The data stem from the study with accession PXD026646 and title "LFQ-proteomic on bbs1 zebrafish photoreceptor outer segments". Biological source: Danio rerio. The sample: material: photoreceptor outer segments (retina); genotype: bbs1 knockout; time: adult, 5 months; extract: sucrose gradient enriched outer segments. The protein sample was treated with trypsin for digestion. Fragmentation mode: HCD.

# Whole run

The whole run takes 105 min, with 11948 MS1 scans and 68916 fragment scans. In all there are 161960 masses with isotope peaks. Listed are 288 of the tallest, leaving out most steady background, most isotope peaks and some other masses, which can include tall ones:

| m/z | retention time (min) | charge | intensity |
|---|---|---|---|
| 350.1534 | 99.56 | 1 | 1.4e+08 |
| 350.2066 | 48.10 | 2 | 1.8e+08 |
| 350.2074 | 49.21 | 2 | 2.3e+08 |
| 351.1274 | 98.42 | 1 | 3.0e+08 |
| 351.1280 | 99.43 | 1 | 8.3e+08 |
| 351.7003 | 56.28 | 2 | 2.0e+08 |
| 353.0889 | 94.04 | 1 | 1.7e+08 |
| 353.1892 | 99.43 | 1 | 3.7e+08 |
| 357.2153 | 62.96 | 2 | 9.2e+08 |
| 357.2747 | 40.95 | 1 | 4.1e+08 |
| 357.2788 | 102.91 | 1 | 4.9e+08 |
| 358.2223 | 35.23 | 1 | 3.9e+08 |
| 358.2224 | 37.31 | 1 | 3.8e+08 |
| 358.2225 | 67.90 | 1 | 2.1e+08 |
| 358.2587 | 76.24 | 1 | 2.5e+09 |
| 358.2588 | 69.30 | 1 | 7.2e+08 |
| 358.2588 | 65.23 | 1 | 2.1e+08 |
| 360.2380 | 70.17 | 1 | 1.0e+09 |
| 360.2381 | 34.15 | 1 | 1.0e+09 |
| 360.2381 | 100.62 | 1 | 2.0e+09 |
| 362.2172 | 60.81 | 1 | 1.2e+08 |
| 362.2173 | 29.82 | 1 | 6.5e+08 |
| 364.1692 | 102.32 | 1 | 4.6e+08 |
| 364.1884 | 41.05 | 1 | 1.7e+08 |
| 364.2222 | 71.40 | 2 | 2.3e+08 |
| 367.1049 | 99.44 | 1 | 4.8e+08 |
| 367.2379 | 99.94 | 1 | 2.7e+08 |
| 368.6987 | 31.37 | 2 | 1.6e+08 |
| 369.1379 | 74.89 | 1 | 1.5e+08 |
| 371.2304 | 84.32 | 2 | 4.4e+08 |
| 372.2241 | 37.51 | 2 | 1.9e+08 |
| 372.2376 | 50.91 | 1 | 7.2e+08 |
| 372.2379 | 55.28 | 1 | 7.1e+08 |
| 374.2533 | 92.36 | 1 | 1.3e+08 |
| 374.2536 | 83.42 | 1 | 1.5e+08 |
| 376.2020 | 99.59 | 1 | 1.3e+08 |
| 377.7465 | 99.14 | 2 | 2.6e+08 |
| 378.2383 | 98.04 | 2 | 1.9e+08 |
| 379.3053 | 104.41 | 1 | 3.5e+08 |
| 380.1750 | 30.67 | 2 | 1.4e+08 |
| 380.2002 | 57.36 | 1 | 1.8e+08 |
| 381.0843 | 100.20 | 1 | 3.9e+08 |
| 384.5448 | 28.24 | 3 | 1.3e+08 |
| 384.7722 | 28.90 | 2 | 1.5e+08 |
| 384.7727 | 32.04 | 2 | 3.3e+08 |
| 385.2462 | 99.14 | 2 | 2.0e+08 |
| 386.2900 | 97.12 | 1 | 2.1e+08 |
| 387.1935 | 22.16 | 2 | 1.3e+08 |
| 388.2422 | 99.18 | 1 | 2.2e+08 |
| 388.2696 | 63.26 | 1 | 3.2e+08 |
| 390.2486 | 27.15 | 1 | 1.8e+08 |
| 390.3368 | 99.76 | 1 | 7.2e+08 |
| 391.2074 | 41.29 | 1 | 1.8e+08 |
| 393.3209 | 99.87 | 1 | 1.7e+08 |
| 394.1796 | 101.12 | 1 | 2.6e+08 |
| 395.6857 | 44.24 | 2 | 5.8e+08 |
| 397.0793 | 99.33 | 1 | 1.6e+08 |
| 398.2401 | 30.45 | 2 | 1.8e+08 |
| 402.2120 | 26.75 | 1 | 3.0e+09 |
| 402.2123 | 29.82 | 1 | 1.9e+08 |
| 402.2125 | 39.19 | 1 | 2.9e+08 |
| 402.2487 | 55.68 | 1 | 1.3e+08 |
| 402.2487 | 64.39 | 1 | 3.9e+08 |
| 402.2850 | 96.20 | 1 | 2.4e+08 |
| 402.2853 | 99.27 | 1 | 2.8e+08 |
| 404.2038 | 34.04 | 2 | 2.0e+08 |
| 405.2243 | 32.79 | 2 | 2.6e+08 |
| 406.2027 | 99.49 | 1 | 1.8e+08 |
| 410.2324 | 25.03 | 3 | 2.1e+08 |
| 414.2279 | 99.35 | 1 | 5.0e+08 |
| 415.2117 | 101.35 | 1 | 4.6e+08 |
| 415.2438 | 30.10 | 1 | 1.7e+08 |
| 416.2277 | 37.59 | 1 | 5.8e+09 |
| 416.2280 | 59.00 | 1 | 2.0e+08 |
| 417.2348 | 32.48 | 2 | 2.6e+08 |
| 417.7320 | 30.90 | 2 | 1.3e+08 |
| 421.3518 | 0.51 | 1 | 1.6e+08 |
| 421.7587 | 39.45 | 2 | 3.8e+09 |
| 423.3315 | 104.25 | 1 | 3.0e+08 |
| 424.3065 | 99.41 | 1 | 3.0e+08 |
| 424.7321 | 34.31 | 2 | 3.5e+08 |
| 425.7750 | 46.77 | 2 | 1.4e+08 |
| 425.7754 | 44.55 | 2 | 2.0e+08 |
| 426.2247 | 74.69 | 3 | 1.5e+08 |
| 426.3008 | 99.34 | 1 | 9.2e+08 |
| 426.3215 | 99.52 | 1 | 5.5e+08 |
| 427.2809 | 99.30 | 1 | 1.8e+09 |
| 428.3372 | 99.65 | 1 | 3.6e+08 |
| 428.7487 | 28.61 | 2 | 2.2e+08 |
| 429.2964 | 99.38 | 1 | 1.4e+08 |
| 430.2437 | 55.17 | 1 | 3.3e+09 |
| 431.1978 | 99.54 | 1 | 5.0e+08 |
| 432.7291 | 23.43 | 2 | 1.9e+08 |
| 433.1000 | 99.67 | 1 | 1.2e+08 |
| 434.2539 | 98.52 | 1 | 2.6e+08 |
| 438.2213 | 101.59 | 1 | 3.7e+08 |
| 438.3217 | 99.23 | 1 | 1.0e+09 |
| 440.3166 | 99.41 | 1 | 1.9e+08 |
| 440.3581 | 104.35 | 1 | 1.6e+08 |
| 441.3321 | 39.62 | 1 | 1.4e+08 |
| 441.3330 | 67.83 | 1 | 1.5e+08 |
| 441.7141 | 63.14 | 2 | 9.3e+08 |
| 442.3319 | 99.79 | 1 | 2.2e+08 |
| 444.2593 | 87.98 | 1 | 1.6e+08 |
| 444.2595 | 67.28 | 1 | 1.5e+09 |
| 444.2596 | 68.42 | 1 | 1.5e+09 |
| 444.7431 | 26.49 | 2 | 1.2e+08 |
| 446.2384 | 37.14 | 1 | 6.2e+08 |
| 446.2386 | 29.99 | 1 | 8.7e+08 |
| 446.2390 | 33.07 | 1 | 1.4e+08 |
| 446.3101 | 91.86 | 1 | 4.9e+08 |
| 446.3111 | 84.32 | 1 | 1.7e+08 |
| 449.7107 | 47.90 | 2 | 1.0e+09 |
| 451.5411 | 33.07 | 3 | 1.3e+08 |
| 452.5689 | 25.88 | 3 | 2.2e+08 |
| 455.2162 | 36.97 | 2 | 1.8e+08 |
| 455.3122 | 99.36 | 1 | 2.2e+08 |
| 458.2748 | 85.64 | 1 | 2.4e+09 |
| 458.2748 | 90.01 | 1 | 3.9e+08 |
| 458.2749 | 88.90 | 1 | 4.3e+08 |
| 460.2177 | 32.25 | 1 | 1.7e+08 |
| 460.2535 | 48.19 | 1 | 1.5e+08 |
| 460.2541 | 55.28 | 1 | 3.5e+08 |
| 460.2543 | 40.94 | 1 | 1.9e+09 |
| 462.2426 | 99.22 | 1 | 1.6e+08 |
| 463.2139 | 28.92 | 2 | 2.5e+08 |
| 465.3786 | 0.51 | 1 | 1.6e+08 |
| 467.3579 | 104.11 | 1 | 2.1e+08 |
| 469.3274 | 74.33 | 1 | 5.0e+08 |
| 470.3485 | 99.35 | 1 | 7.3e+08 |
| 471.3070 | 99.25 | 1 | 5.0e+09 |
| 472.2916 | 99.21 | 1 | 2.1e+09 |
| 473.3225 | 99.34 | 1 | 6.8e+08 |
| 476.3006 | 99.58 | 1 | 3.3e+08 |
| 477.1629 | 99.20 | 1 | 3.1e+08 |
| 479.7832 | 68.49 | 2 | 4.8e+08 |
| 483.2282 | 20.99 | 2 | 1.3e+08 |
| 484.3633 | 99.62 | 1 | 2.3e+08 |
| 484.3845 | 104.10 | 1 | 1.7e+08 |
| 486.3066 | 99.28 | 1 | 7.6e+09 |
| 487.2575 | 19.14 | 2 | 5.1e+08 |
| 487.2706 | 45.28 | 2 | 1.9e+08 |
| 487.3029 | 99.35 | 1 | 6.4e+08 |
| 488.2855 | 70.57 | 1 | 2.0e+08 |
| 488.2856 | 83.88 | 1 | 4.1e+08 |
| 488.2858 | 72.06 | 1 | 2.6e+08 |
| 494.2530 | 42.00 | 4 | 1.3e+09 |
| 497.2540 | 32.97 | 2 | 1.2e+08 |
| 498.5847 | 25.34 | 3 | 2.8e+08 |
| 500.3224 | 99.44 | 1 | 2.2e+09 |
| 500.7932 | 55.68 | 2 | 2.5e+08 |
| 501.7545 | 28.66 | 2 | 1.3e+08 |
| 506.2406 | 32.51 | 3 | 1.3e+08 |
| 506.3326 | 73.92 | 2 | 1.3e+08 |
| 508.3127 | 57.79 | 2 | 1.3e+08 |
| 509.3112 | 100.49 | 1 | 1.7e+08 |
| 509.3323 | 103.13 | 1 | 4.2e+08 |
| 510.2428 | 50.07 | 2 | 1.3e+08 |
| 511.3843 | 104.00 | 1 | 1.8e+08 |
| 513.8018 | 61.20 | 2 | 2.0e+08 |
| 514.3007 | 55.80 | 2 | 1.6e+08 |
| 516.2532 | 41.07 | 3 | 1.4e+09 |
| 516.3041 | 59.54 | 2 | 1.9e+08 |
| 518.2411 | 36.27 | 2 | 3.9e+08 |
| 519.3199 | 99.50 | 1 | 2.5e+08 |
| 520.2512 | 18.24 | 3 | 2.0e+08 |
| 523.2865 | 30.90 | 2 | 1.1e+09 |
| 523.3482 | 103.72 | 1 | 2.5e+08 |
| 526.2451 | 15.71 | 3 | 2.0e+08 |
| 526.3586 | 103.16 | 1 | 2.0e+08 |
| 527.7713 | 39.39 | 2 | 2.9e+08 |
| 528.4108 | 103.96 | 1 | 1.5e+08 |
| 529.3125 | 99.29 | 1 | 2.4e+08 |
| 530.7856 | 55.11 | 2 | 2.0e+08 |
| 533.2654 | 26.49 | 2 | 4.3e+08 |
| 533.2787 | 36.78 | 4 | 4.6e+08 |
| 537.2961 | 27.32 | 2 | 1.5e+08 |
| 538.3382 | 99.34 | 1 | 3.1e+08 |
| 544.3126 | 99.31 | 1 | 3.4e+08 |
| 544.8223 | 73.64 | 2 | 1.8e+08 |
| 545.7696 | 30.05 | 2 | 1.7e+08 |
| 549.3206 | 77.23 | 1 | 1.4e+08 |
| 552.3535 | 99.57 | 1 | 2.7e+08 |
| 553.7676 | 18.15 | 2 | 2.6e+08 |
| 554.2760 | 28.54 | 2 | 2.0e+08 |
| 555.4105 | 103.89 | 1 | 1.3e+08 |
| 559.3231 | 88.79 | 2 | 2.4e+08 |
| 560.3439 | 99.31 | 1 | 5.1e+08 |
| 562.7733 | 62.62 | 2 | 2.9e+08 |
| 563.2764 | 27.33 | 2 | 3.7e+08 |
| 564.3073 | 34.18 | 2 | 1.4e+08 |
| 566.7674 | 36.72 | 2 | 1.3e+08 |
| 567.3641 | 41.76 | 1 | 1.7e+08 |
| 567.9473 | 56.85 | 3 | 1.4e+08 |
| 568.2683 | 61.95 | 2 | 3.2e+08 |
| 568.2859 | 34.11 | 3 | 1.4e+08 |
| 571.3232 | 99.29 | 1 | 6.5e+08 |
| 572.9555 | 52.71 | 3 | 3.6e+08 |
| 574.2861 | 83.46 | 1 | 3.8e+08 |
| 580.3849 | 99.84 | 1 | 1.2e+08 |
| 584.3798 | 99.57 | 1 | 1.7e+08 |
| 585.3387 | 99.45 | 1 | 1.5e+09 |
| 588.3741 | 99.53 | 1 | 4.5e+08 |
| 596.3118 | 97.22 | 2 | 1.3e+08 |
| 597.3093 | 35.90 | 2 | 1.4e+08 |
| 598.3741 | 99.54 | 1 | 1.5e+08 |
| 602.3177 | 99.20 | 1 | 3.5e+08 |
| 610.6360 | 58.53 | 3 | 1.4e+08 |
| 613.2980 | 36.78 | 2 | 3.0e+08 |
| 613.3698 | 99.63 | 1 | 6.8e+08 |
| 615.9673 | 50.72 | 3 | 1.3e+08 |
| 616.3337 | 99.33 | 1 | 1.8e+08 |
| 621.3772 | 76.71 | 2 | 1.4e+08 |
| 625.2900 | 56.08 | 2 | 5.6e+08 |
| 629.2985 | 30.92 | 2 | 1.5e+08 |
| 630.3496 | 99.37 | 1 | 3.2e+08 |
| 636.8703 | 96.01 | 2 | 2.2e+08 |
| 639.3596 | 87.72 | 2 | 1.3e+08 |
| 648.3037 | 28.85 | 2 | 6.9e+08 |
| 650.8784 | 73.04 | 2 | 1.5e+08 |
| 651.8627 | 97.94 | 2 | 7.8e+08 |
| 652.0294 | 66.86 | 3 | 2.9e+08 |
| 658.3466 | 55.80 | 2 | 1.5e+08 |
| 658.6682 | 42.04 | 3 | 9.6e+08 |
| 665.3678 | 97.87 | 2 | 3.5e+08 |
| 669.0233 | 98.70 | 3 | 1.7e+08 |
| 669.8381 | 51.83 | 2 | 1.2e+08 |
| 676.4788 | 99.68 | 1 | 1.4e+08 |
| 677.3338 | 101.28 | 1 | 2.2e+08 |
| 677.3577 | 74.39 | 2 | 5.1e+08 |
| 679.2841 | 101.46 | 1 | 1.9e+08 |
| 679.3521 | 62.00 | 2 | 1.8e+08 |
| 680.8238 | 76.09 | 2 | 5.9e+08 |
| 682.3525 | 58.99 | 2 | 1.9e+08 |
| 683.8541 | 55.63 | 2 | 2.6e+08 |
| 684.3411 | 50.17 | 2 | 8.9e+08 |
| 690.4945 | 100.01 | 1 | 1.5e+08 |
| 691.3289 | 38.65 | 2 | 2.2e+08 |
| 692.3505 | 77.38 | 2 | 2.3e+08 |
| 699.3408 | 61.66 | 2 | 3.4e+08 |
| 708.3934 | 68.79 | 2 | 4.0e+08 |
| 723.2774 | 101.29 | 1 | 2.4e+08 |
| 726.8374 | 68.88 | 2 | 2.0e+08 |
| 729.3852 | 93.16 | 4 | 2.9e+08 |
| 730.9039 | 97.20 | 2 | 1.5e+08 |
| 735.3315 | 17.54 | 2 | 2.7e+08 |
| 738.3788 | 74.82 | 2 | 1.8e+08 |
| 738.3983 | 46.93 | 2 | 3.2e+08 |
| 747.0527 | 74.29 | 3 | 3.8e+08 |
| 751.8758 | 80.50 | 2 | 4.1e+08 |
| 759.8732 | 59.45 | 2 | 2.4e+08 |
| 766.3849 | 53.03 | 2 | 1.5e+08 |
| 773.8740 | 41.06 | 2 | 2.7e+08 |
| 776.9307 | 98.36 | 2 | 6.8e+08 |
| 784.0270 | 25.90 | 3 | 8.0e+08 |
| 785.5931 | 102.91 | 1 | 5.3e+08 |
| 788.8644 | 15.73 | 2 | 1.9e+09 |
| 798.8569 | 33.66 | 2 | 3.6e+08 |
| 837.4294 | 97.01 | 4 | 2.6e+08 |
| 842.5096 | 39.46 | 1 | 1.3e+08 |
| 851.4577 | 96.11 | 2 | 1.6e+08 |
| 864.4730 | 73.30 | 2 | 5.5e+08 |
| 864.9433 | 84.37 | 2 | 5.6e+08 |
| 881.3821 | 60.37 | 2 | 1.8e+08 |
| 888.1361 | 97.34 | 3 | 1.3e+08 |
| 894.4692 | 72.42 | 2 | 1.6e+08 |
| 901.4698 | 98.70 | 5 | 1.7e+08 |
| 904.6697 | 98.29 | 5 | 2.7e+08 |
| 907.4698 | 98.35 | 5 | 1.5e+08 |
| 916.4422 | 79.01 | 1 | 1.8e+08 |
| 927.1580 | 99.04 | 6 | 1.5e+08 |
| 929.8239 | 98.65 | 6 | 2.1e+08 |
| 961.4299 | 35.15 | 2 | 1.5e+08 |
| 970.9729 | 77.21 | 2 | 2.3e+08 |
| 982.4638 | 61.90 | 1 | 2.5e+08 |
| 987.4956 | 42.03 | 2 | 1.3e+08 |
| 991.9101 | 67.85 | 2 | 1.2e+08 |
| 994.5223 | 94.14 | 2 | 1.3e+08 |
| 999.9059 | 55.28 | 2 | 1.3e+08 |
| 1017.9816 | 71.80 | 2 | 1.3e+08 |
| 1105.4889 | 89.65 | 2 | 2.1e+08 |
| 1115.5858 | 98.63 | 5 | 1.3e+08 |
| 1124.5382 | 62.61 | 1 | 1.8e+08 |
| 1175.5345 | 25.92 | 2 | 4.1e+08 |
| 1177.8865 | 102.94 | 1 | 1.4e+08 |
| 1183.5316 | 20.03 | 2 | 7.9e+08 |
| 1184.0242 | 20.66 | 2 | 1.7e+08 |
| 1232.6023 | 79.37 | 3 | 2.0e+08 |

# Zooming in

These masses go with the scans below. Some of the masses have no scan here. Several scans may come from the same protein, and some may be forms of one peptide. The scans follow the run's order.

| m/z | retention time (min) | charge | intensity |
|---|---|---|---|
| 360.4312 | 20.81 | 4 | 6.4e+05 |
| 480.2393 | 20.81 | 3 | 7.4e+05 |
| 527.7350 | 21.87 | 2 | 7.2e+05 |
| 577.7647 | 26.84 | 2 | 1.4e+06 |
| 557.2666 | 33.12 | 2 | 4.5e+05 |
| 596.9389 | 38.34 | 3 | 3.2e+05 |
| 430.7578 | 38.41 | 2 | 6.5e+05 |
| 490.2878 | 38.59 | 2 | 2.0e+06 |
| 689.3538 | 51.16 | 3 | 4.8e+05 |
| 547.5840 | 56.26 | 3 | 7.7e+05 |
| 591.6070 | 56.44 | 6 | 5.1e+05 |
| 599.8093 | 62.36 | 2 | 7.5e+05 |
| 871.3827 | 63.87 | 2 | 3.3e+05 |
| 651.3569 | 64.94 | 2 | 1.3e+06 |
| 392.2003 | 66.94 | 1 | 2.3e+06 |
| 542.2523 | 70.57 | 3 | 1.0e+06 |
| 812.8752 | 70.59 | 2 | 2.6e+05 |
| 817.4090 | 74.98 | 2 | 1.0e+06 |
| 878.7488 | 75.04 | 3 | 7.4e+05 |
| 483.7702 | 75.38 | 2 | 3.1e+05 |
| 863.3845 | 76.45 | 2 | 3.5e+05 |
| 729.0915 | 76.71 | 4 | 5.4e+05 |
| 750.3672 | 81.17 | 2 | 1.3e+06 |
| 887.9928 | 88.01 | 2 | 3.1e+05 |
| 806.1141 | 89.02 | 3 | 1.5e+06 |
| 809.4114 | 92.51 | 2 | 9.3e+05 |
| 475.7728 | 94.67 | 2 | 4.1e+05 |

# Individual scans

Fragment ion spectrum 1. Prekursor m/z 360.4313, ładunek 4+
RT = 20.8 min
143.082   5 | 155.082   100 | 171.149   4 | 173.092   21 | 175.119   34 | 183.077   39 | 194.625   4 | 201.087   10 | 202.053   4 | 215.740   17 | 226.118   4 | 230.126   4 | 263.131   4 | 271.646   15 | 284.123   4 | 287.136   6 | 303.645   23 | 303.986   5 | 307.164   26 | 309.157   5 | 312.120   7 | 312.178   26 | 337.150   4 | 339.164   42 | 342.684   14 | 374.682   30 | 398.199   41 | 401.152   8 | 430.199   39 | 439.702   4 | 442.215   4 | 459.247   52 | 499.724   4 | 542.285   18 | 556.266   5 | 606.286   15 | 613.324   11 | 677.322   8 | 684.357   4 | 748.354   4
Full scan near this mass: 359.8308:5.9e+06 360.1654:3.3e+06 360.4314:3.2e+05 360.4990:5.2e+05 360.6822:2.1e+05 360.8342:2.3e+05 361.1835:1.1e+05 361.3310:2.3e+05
Peaks accounted for:
175.119,y(1) +R
194.625,y(3)(2+) +GR
309.157,y(5)(2+) +ND
442.215,y(7)(2+) +EH
499.724,y(8)(2+) +D
556.266,y(9)(2+) +L
171.149,a(2)
Likeliest peptide: VVELDEHNDGRR
Reliability: 90%
Further peaks fit a co-eluting peptide: EAEAAM[Oxidation]FHR, 3+, precursor 359.83. Ions: b(2) 201.087, y(2) 312.178, y(3) 459.247, y(4) 606.286, y(5) 677.322, y(6) 748.354

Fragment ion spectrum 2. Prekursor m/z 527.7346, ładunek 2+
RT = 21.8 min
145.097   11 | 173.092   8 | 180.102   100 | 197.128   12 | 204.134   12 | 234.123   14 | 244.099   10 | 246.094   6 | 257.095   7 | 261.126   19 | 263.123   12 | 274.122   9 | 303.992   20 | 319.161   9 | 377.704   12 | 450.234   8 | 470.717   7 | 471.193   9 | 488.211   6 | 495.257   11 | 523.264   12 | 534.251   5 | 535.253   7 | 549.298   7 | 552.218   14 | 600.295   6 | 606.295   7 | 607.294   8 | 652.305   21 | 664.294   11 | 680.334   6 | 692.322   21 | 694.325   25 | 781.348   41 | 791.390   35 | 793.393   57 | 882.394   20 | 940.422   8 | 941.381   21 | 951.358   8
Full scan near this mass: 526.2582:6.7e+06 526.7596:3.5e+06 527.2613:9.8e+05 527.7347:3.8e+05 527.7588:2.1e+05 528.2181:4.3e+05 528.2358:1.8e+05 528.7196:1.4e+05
Peaks accounted for:
523.264,y(4)
652.305,y(5) +E
781.348,y(6) +E
941.381,y(7) +C[Carbamidomethyl]
471.193,y(7)(2+)
274.122,b(2) +IC[Carbamidomethyl]
Likeliest peptide: IC[Carbamidomethyl]EEAYNR
Reliability: 99%

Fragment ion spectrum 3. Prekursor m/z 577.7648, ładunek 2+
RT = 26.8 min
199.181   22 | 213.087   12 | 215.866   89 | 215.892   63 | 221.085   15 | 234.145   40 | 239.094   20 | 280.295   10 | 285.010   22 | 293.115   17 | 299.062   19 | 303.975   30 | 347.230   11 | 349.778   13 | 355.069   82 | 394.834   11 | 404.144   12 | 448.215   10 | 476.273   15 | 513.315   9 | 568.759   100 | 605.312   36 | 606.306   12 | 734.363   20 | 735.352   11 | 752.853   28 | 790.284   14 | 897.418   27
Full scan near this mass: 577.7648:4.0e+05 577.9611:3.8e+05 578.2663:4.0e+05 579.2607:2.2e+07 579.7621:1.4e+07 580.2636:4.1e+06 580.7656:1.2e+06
Peaks accounted for:
234.145,y(2) +SK
347.230,y(3) +I
476.273,y(4) +E
605.312,y(5) +E
734.363,y(6) +E
897.418,y(7) +Y
404.144,b(3)-NH3
790.284,b(6)-H2O
568.759,parent-H2O(2+)
Likeliest peptide: QEYEEEISK
Reliability: 99%

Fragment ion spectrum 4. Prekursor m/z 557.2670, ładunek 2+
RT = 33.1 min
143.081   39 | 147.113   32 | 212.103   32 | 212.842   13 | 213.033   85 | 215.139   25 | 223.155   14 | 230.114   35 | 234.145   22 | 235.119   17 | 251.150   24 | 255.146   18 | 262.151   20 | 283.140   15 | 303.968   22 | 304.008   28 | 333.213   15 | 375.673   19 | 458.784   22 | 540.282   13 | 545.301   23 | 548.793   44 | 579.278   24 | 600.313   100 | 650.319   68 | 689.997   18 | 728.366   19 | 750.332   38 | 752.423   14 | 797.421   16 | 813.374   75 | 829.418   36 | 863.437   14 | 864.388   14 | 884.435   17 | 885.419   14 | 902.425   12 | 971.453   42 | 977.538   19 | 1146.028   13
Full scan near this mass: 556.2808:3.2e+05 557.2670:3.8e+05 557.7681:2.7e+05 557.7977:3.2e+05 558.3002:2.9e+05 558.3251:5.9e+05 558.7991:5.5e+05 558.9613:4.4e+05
Peaks accounted for:
147.113,y(1) +K
333.213,y(3) +SV
579.278,y(5) +MD
650.319,y(6) +A
813.374,y(7) +Y
971.453,y(9) +SA
143.081,b(2) +AA
230.114,b(3) +S
212.103,b(3)-H2O
283.140,b(4)-H2O
Likeliest peptide: AASAYAMDSVK
Reliability: 99%

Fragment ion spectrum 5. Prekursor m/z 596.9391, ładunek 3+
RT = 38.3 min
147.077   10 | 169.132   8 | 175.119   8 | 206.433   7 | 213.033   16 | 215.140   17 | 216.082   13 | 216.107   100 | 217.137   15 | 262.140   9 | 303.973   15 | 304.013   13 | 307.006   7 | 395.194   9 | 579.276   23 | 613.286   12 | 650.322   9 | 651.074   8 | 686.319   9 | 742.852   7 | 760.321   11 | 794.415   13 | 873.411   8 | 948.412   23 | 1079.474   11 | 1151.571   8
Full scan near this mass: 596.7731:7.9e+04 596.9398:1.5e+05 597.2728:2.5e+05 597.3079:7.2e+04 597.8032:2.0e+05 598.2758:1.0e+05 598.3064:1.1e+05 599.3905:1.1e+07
Peaks accounted for:
175.119,y(1) +R
613.286,y(5)
760.321,y(6) +M[Oxidation]
873.411,y(7) +I
686.319,y(12)(2+)
147.077,a(2)
Likeliest peptide: SSENGVENVIM[Oxidation]GM[Oxidation]PHR
Reliability: 90%

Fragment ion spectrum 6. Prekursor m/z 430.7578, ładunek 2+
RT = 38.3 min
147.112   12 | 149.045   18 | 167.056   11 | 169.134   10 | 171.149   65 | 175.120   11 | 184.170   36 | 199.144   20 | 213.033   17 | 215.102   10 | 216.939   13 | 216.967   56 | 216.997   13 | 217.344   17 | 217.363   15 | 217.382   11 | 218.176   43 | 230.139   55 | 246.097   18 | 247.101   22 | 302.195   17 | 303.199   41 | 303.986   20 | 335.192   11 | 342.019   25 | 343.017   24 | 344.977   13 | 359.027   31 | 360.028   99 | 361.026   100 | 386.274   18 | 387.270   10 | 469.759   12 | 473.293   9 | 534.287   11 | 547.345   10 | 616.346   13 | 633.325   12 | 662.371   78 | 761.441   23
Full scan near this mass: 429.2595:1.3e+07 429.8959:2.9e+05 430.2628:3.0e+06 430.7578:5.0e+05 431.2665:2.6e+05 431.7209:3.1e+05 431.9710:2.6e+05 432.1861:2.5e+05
Peaks accounted for:
147.112,y(1) +K
335.192,y(3) +ST
547.345,y(5) +VL
662.371,y(6) +D
761.441,y(7) +V
199.144,b(2) +VV
171.149,a(2)
Likeliest peptide: VVDVLSTK
Reliability: 99%

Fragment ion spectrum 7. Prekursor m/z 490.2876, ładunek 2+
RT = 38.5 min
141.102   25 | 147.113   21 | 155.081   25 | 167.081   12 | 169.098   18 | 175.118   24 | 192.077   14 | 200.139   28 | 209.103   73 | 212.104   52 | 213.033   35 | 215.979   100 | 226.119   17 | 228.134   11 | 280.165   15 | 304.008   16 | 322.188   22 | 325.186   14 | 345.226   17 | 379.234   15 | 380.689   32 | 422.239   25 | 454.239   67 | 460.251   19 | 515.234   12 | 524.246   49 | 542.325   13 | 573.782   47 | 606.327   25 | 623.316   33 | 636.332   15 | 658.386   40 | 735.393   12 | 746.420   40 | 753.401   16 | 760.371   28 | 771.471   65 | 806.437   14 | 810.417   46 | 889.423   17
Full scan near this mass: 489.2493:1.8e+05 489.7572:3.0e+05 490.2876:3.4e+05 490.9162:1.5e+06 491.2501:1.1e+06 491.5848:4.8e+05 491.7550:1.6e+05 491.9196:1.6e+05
Peaks accounted for:
175.118,y(1) +R
658.386,y(5)
771.471,y(6) +L
209.103,b(2) +AH
322.188,b(3) +L
Likeliest peptide: AHLLELQR
Reliability: 90%

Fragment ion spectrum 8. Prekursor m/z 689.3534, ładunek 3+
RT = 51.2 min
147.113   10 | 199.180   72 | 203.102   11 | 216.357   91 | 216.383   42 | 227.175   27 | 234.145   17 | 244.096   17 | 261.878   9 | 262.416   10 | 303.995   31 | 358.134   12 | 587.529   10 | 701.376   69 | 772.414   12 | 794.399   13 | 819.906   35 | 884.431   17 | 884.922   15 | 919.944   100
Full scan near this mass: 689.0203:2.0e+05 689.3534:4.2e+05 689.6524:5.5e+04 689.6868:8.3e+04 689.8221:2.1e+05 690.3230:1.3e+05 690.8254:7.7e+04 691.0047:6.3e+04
Peaks accounted for:
147.113,y(1) +K
234.145,y(2) +S
819.906,y(14)(2+)
884.431,y(15)(2+) +E
919.944,y(16)(2+) +A
227.175,b(2) +LI
199.180,a(2)
Likeliest peptide: LIAEGAVTRQEYEEEISK selected as M+1
Reliability: 90%

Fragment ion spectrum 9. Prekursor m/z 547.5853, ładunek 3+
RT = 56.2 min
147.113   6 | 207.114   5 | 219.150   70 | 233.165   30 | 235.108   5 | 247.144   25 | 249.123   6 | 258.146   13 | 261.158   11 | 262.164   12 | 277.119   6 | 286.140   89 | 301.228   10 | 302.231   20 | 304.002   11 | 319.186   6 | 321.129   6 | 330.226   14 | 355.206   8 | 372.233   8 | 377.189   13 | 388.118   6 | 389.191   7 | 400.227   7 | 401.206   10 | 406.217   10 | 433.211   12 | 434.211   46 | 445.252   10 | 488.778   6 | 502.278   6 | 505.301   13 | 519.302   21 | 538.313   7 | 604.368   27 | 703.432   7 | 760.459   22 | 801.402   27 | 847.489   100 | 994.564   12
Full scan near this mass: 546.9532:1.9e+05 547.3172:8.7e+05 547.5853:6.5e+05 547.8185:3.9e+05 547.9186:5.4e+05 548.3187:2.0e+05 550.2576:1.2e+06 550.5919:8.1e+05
Peaks accounted for:
801.402,y(7)
401.206,y(7)(2+)
Likeliest peptide: SSFEEM[Oxidation]LPGTHFSR
Reliability: 60%
Lower-ranked matches: other, probability 40%

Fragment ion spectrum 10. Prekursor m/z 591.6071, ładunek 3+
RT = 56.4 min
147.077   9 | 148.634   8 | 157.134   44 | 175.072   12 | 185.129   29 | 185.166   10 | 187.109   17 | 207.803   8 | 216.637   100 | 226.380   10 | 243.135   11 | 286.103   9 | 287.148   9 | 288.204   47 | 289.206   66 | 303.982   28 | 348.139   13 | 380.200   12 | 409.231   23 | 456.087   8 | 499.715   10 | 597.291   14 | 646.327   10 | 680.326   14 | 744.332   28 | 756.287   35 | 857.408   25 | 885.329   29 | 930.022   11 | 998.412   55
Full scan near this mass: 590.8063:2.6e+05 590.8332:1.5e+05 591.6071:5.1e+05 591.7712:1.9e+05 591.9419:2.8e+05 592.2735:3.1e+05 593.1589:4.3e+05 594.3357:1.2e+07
Against scan 5, the neutral mass is about 16.00 Da lighter. Shifted by that mass: that scan's y(5) to 597.291, y(6) to 744.332, y(7) to 857.408.
Peaks accounted for:
409.231,y(3) +PHR
597.291,y(5) +GM
744.332,y(6) +M[Oxidation]
857.408,y(7) +I
175.072,b(2) +SS
680.326,y(6)-CH4SO
286.103,b(3)-H2O
147.077,a(2)
Likeliest peptide: SSENGVENVIM[Oxidation]GMPHR
Reliability: 85%
Lower-ranked matches: other, probability 15%

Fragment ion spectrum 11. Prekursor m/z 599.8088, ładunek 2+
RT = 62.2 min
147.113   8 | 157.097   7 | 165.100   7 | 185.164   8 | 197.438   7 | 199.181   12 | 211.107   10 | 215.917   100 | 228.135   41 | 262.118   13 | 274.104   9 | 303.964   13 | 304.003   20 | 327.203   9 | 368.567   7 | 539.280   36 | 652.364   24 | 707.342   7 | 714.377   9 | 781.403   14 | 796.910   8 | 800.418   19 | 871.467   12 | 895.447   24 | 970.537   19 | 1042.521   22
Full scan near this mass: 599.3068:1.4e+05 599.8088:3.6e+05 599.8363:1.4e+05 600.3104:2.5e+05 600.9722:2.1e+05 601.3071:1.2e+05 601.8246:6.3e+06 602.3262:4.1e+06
Peaks accounted for:
147.113,y(1) +K
539.280,y(5)
652.364,y(6) +I
781.403,y(7) +E
895.447,y(8) +N
1042.521,y(9) +F
157.097,b(2) +GV
Likeliest peptide: GVFNEIGATYK
Reliability: 99%

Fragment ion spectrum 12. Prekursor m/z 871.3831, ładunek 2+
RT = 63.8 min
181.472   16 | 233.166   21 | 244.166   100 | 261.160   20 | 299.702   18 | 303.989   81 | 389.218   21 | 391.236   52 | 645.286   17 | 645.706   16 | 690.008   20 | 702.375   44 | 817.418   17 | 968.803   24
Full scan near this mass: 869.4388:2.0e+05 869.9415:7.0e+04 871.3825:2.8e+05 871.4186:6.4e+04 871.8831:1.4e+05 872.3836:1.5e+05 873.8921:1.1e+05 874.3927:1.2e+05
Peaks accounted for:
244.166,y(2) +PK
391.236,y(3) +F
702.375,y(6) +PDV
817.418,y(7) +D
261.160,b(2) +FL
389.218,b(3) +Q
233.166,a(2)
Likeliest peptide: FLQM[Oxidation]C[Carbamidomethyl]NDDPDVFPK
Reliability: 90%

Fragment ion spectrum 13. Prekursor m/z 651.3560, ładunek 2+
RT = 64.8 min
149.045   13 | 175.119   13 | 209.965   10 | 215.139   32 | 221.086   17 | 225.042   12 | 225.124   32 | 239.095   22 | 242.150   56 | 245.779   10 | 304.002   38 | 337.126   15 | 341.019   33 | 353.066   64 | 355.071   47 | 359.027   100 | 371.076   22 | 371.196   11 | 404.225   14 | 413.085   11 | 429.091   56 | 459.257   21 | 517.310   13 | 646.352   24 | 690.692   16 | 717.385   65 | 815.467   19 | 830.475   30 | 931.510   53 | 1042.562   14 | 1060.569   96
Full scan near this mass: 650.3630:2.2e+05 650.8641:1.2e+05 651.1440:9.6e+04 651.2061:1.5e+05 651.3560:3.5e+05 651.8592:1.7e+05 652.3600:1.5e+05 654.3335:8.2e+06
Peaks accounted for:
175.119,y(1) +R
404.225,y(4) +TGA
517.310,y(5) +L
646.352,y(6) +E
717.385,y(7) +A
830.475,y(8) +L
1060.569,y(10) +ET
242.150,b(2) +LQ
371.196,b(3) +E
1042.562,y(10)-H2O
225.124,b(2)-NH3
215.139,int. TL
Likeliest peptide: LQETLAELTGAR
Reliability: 99%

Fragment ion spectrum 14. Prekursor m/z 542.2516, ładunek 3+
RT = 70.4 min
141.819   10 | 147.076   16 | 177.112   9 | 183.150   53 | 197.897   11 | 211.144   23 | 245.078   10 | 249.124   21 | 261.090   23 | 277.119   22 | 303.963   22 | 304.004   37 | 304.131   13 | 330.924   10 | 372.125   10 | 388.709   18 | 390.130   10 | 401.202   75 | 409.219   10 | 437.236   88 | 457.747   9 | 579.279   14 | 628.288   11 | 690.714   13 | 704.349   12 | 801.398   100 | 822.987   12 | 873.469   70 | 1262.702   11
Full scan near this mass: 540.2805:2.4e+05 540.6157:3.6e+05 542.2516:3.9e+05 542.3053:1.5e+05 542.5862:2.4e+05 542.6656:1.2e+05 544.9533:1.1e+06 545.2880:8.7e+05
Peaks accounted for:
409.219,y(3) +FSR
704.349,y(6) +GTH
801.398,y(7) +P
401.202,y(7)(2+)
457.747,y(8)(2+) +L
579.279,y(10)-NH3(2+)
304.131,b(3)-H2O
147.076,a(2)
372.125,int. EEM-H2O
390.130,int. EEM
Likeliest peptide: SSFEEMLPGTHFSR
Reliability: 90%

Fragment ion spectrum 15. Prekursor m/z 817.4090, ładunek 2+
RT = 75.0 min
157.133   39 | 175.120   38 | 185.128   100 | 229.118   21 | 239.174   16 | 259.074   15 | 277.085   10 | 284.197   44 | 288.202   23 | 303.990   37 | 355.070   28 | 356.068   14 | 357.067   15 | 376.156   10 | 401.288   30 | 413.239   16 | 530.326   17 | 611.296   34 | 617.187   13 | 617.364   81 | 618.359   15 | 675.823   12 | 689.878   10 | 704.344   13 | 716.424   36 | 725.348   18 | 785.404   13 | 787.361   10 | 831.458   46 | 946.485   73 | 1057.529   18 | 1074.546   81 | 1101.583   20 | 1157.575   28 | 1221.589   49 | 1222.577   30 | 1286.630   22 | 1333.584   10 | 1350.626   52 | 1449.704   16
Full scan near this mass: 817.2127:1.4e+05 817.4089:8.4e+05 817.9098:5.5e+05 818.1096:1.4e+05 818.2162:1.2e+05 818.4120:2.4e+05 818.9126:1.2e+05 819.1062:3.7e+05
Peaks accounted for:
175.120,y(1) +R
288.202,y(2) +L
401.288,y(3) +L
530.326,y(4) +E
617.364,y(5) +S
716.424,y(6) +V
831.458,y(7) +D
946.485,y(8) +D
1074.546,y(9) +Q
1221.589,y(10) +M[Oxidation]
611.296,y(10)(2+)
1350.626,y(11) +E
675.823,y(11)(2+)
1449.704,y(12) +V
725.348,y(12)(2+)
185.128,b(2) +AL
284.197,b(3) +V
413.239,b(4) +E
1057.529,y(9)-NH3
1157.575,y(10)-CH4SO
1286.630,y(11)-CH4SO
1333.584,y(11)-NH3
157.133,a(2)
229.118,int. VE
259.074,int. EM[Oxidation]-H2O
277.085,int. EM[Oxidation]
376.156,int. VEM[Oxidation]
Likeliest peptide: ALVEM[Oxidation]QDDVSELLR
Reliability: 99%

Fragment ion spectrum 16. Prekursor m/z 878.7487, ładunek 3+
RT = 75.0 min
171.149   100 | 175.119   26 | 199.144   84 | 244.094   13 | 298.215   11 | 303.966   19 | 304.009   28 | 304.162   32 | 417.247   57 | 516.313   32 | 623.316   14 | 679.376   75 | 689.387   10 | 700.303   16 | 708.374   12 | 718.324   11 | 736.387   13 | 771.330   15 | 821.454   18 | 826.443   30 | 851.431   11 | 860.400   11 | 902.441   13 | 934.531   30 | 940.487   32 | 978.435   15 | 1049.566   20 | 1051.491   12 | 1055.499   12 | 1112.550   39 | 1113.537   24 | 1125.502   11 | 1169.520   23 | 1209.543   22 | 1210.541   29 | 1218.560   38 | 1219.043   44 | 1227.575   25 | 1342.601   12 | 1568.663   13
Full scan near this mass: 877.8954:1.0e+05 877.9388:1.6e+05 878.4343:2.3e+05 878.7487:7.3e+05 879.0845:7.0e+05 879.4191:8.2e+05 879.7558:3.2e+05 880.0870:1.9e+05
Peaks accounted for:
175.119,y(1) +R
304.162,y(2) +E
417.247,y(3) +I
516.313,y(4) +V
679.376,y(5) +Y
826.443,y(6) +F
940.487,y(7) +N
1055.499,y(8) +D
1112.550,y(9) +G
1227.575,y(10) +D
1342.601,y(11) +D
1125.502,y(19)(2+)
1218.560,y(21)(2+) +VS
199.144,b(2) +VV
298.215,b(3) +V
708.374,b(7)
821.454,b(8) +I
934.531,b(9) +I
1049.566,b(10) +D
978.435,b(18)(2+)
1209.543,y(10)-H2O
1210.541,y(10)-NH3
1568.663,y(13)-NH3
171.149,a(2)
244.094,int. DQ
Likeliest peptide: VVVSGEHIIDQDDDGDNFYVIER
Reliability: 99%

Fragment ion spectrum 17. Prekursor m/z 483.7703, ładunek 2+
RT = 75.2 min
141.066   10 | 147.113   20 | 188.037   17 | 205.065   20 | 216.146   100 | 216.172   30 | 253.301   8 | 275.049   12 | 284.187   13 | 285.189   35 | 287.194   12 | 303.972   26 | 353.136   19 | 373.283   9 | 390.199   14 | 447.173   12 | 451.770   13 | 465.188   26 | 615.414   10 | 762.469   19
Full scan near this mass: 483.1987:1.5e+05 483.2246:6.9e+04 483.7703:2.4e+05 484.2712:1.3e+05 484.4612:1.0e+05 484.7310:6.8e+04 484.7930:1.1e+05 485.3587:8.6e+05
Peaks accounted for:
147.113,y(1) +K
373.283,y(3) +LL
615.414,y(5) +EI
205.065,b(2) +GM[Oxidation]
141.066,b(2)-CH4SO
451.770,parent-CH4SO(2+)
Likeliest peptide: GM[Oxidation]FEILLK
Reliability: 99%

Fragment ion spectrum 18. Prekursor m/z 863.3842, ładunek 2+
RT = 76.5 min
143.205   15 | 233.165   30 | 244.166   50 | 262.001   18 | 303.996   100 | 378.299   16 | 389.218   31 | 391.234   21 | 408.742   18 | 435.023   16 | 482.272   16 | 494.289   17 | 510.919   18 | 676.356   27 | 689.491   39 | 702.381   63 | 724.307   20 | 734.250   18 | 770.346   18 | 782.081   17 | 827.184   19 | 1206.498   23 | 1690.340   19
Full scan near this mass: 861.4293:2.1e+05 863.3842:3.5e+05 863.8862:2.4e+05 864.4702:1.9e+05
Against scan 12, this peptide measures about 16.00 Da lighter. Shared peaks include scan 12's b(3), y(2), y(3) and y(6).
Peaks accounted for:
244.166,y(2) +PK
391.234,y(3) +F
702.381,y(6) +PDV
1206.498,y(10)
389.218,b(3) +FLQ
724.307,y(12)-H2O(2+)
233.165,a(2)
Likeliest peptide: FLQMC[Carbamidomethyl]NDDPDVFPK
Reliability: 90%

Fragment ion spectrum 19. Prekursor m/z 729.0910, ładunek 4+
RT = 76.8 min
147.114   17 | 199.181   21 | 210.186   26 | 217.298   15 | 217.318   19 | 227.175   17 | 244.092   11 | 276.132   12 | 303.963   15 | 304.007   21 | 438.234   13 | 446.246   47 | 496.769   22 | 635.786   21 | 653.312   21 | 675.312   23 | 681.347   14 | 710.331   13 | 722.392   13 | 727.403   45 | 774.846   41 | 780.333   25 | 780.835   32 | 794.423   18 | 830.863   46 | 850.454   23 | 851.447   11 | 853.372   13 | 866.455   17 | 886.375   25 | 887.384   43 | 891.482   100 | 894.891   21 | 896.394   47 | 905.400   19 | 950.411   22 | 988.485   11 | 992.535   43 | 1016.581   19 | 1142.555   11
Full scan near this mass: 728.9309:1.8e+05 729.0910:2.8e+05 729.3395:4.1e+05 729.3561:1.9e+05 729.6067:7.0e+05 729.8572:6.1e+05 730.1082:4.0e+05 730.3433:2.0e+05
Peaks accounted for:
147.114,y(1) +K
438.234,y(3) +YQ
635.786,y(10)(2+)
780.333,y(13)(2+) +SSD
830.863,y(14)(2+) +T
894.891,y(15)(2+) +Q
722.392,b(6)
850.454,b(7) +Q
886.375,y(15)-NH3(2+)
950.411,y(16)-NH3(2+)
780.835,y(13)(2+) M+1
Likeliest peptide: LPHFNLQFQQTSSDFRPDDSDYQK
Reliability: 90%

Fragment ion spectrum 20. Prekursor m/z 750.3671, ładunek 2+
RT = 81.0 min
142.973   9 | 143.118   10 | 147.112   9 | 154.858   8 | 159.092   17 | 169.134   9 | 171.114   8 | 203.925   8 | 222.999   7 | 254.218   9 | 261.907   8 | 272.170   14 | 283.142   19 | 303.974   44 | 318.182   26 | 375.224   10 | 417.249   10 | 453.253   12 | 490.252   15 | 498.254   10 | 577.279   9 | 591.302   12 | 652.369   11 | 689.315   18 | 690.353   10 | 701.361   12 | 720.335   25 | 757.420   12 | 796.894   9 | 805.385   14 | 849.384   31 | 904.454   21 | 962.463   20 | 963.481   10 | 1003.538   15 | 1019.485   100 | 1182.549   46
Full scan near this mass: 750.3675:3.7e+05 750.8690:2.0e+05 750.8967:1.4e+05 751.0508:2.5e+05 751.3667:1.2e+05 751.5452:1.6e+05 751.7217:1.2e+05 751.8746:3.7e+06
Peaks accounted for:
147.112,y(1) +K
375.224,y(3) +LD
490.252,y(4) +D
591.302,y(5) +T
720.335,y(6) +E
849.384,y(7) +E
962.463,y(8) +L
1019.485,y(9) +G
1182.549,y(10) +Y
171.114,b(2) +LG
318.182,b(3) +F
143.118,a(2)
Likeliest peptide: LGFYGLEETDLDK
Reliability: 99%

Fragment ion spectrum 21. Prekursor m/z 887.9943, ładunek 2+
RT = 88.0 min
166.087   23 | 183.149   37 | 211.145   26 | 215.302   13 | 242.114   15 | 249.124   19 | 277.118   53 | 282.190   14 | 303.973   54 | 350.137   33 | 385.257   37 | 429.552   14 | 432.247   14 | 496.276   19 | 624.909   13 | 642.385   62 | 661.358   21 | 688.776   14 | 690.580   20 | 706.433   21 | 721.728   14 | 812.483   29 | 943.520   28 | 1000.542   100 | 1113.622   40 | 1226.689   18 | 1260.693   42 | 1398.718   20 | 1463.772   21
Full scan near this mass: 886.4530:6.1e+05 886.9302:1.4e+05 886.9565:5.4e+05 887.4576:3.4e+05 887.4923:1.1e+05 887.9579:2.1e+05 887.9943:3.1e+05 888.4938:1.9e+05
Peaks accounted for:
385.257,y(3) +PLR
943.520,y(9)
1000.542,y(10) +G
1113.622,y(11) +I
1260.693,y(12) +F
211.145,b(2) +LP
661.358,b(6)
496.276,b(5)-H2O
183.149,a(2)
249.124,int. TF
Likeliest peptide: LPTTTFIGGSETALPLR selected as M+1
Reliability: 90%

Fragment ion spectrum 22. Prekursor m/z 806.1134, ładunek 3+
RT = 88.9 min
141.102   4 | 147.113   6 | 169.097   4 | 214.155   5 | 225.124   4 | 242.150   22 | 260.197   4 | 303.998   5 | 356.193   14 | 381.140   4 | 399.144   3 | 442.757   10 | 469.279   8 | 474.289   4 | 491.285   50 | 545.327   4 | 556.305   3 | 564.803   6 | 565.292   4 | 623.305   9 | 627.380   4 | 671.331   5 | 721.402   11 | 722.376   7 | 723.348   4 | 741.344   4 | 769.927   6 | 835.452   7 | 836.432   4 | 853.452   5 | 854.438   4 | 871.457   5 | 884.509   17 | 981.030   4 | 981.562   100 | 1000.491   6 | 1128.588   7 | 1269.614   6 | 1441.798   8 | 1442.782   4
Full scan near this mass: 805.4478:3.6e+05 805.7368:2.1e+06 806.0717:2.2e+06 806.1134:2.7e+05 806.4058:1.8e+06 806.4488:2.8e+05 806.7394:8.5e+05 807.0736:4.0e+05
Peaks accounted for: none
Likeliest peptide: unknown

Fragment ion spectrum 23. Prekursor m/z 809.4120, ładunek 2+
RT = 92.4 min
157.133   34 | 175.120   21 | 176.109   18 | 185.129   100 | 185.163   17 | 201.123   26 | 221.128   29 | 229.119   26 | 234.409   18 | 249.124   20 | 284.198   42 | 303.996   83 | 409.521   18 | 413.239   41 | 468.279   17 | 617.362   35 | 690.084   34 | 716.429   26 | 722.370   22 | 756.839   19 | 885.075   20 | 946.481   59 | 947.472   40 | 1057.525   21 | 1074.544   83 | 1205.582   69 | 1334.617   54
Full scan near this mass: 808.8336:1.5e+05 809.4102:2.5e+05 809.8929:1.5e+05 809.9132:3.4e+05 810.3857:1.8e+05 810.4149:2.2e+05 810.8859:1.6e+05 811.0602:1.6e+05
Against scan 15, the neutral mass is about 15.99 Da lighter. Shared peaks include scan 15's b(2), b(3), b(4), y(1), y(5), y(6), y(8) and y(9). Moved by the same mass: that scan's y(10) to 1205.582, y(11) to 1334.617.
Peaks accounted for:
175.120,y(1) +R
617.362,y(5)
716.429,y(6) +V
946.481,y(8) +DD
1074.544,y(9) +Q
1205.582,y(10) +M
1334.617,y(11) +E
185.129,b(2) +AL
284.198,b(3) +V
413.239,b(4) +E
1057.525,y(9)-NH3
157.133,a(2)
201.123,int. VE-CO
229.119,int. VE
Likeliest peptide: ALVEMQDDVSELLR
Reliability: 99%

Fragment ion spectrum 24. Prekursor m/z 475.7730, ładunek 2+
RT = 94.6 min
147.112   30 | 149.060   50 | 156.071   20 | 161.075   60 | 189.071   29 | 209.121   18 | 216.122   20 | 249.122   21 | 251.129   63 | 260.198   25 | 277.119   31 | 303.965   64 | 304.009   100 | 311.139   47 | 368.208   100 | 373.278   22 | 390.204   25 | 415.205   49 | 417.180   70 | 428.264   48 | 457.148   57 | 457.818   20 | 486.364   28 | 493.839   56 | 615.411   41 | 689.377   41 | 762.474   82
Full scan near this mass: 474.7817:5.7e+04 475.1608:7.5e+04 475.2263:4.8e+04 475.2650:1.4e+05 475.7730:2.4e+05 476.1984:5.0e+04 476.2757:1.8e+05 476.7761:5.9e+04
Relative to scan 17, the neutral mass is about 15.99 Da lighter. The peaks in common include that scan's y(1), y(3) and y(5). Moved by the same mass: scan 17's b(2) to 189.071.
Peaks accounted for:
147.112,y(1) +K
260.198,y(2) +L
373.278,y(3) +L
486.364,y(4) +I
615.411,y(5) +E
762.474,y(6) +F
189.071,b(2) +GM
161.075,a(2)
390.204,int. FEI
Likeliest peptide: GMFEILLK
Reliability: 99%

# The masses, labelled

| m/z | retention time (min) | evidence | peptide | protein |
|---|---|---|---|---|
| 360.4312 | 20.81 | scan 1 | VVELDEHNDGRR | glrx2 |
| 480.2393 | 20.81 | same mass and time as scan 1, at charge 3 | VVELDEHNDGRR | glrx2 |
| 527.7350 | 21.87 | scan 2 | IC[Carbamidomethyl]EEAYNR | ogdhb |
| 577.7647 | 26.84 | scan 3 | QEYEEEISK | ogdhb |
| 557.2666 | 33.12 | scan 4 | AASAYAMDSVK | prkar2b |
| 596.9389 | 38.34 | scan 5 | SSENGVENVIM[Oxidation]GM[Oxidation]PHR | ogdhb |
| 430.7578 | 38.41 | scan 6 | VVDVLSTK | prkar2b |
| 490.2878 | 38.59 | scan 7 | AHLLELQR | ogdhb |
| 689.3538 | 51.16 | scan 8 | LIAEGAVTRQEYEEEISK selected as M+1 | ogdhb |
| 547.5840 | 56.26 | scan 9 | SSFEEM[Oxidation]LPGTHFSR (uncertain) | ogdhb, if the peptide is right |
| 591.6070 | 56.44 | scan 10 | SSENGVENVIM[Oxidation]GMPHR | ogdhb |
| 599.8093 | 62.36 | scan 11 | GVFNEIGATYK | glrx2 |
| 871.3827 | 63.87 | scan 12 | FLQM[Oxidation]C[Carbamidomethyl]NDDPDVFPK | ogdhb |
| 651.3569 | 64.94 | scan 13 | LQETLAELTGAR | glrx2 |
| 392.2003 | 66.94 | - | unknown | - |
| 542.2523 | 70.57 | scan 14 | SSFEEMLPGTHFSR | ogdhb |
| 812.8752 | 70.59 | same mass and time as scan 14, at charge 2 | SSFEEMLPGTHFSR | ogdhb |
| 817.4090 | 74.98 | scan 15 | ALVEM[Oxidation]QDDVSELLR | ttyh3b |
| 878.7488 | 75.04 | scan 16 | VVVSGEHIIDQDDDGDNFYVIER | prkar2b |
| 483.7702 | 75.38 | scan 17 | GM[Oxidation]FEILLK | prkar2b |
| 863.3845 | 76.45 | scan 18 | FLQMC[Carbamidomethyl]NDDPDVFPK | ogdhb |
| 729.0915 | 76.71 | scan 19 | LPHFNLQFQQTSSDFRPDDSDYQK | ttyh3b |
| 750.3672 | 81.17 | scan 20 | LGFYGLEETDLDK | ogdhb |
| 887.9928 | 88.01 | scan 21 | LPTTTFIGGSETALPLR selected as M+1 | ogdhb |
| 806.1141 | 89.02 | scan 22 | unknown | - |
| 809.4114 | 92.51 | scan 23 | ALVEMQDDVSELLR | ttyh3b |
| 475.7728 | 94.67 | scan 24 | GMFEILLK | prkar2b |

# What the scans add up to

- Scans 1, 11 and 13: 3 peptides of Glutaredoxin-2, mitochondrial (glrx2, A0A0R4ILJ8). These scans cover residues 81-115 of its 170 residues.
- Scans 2, 3, 5, 7, 8, 10, 12, 14, 18, 20 and 21: 9 peptides of 2-oxoglutarate dehydrogenase complex component E1 isoform X1 (ogdhb, A0AC58GNM5). These scans cover residues 173-185, 189-205, 298-313, 545-562, 566-573, 799-812, 870-883 and 1001-1008 of its 1023 residues. Scan 9 may belong here too.
- Scans 4, 6, 16, 17 and 24: 4 peptides of cAMP-dependent protein kinase type II-beta regulatory subunit (prkar2b, A0A8M6Z4G7). These scans cover residues 159-189, 273-280 and 347-357 of its 403 residues.
- Scans 15, 19 and 23: 2 peptides of Protein tweety homolog 3 (ttyh3b, Q32LT7). These scans cover residues 19-42 and 318-331 of its 560 residues.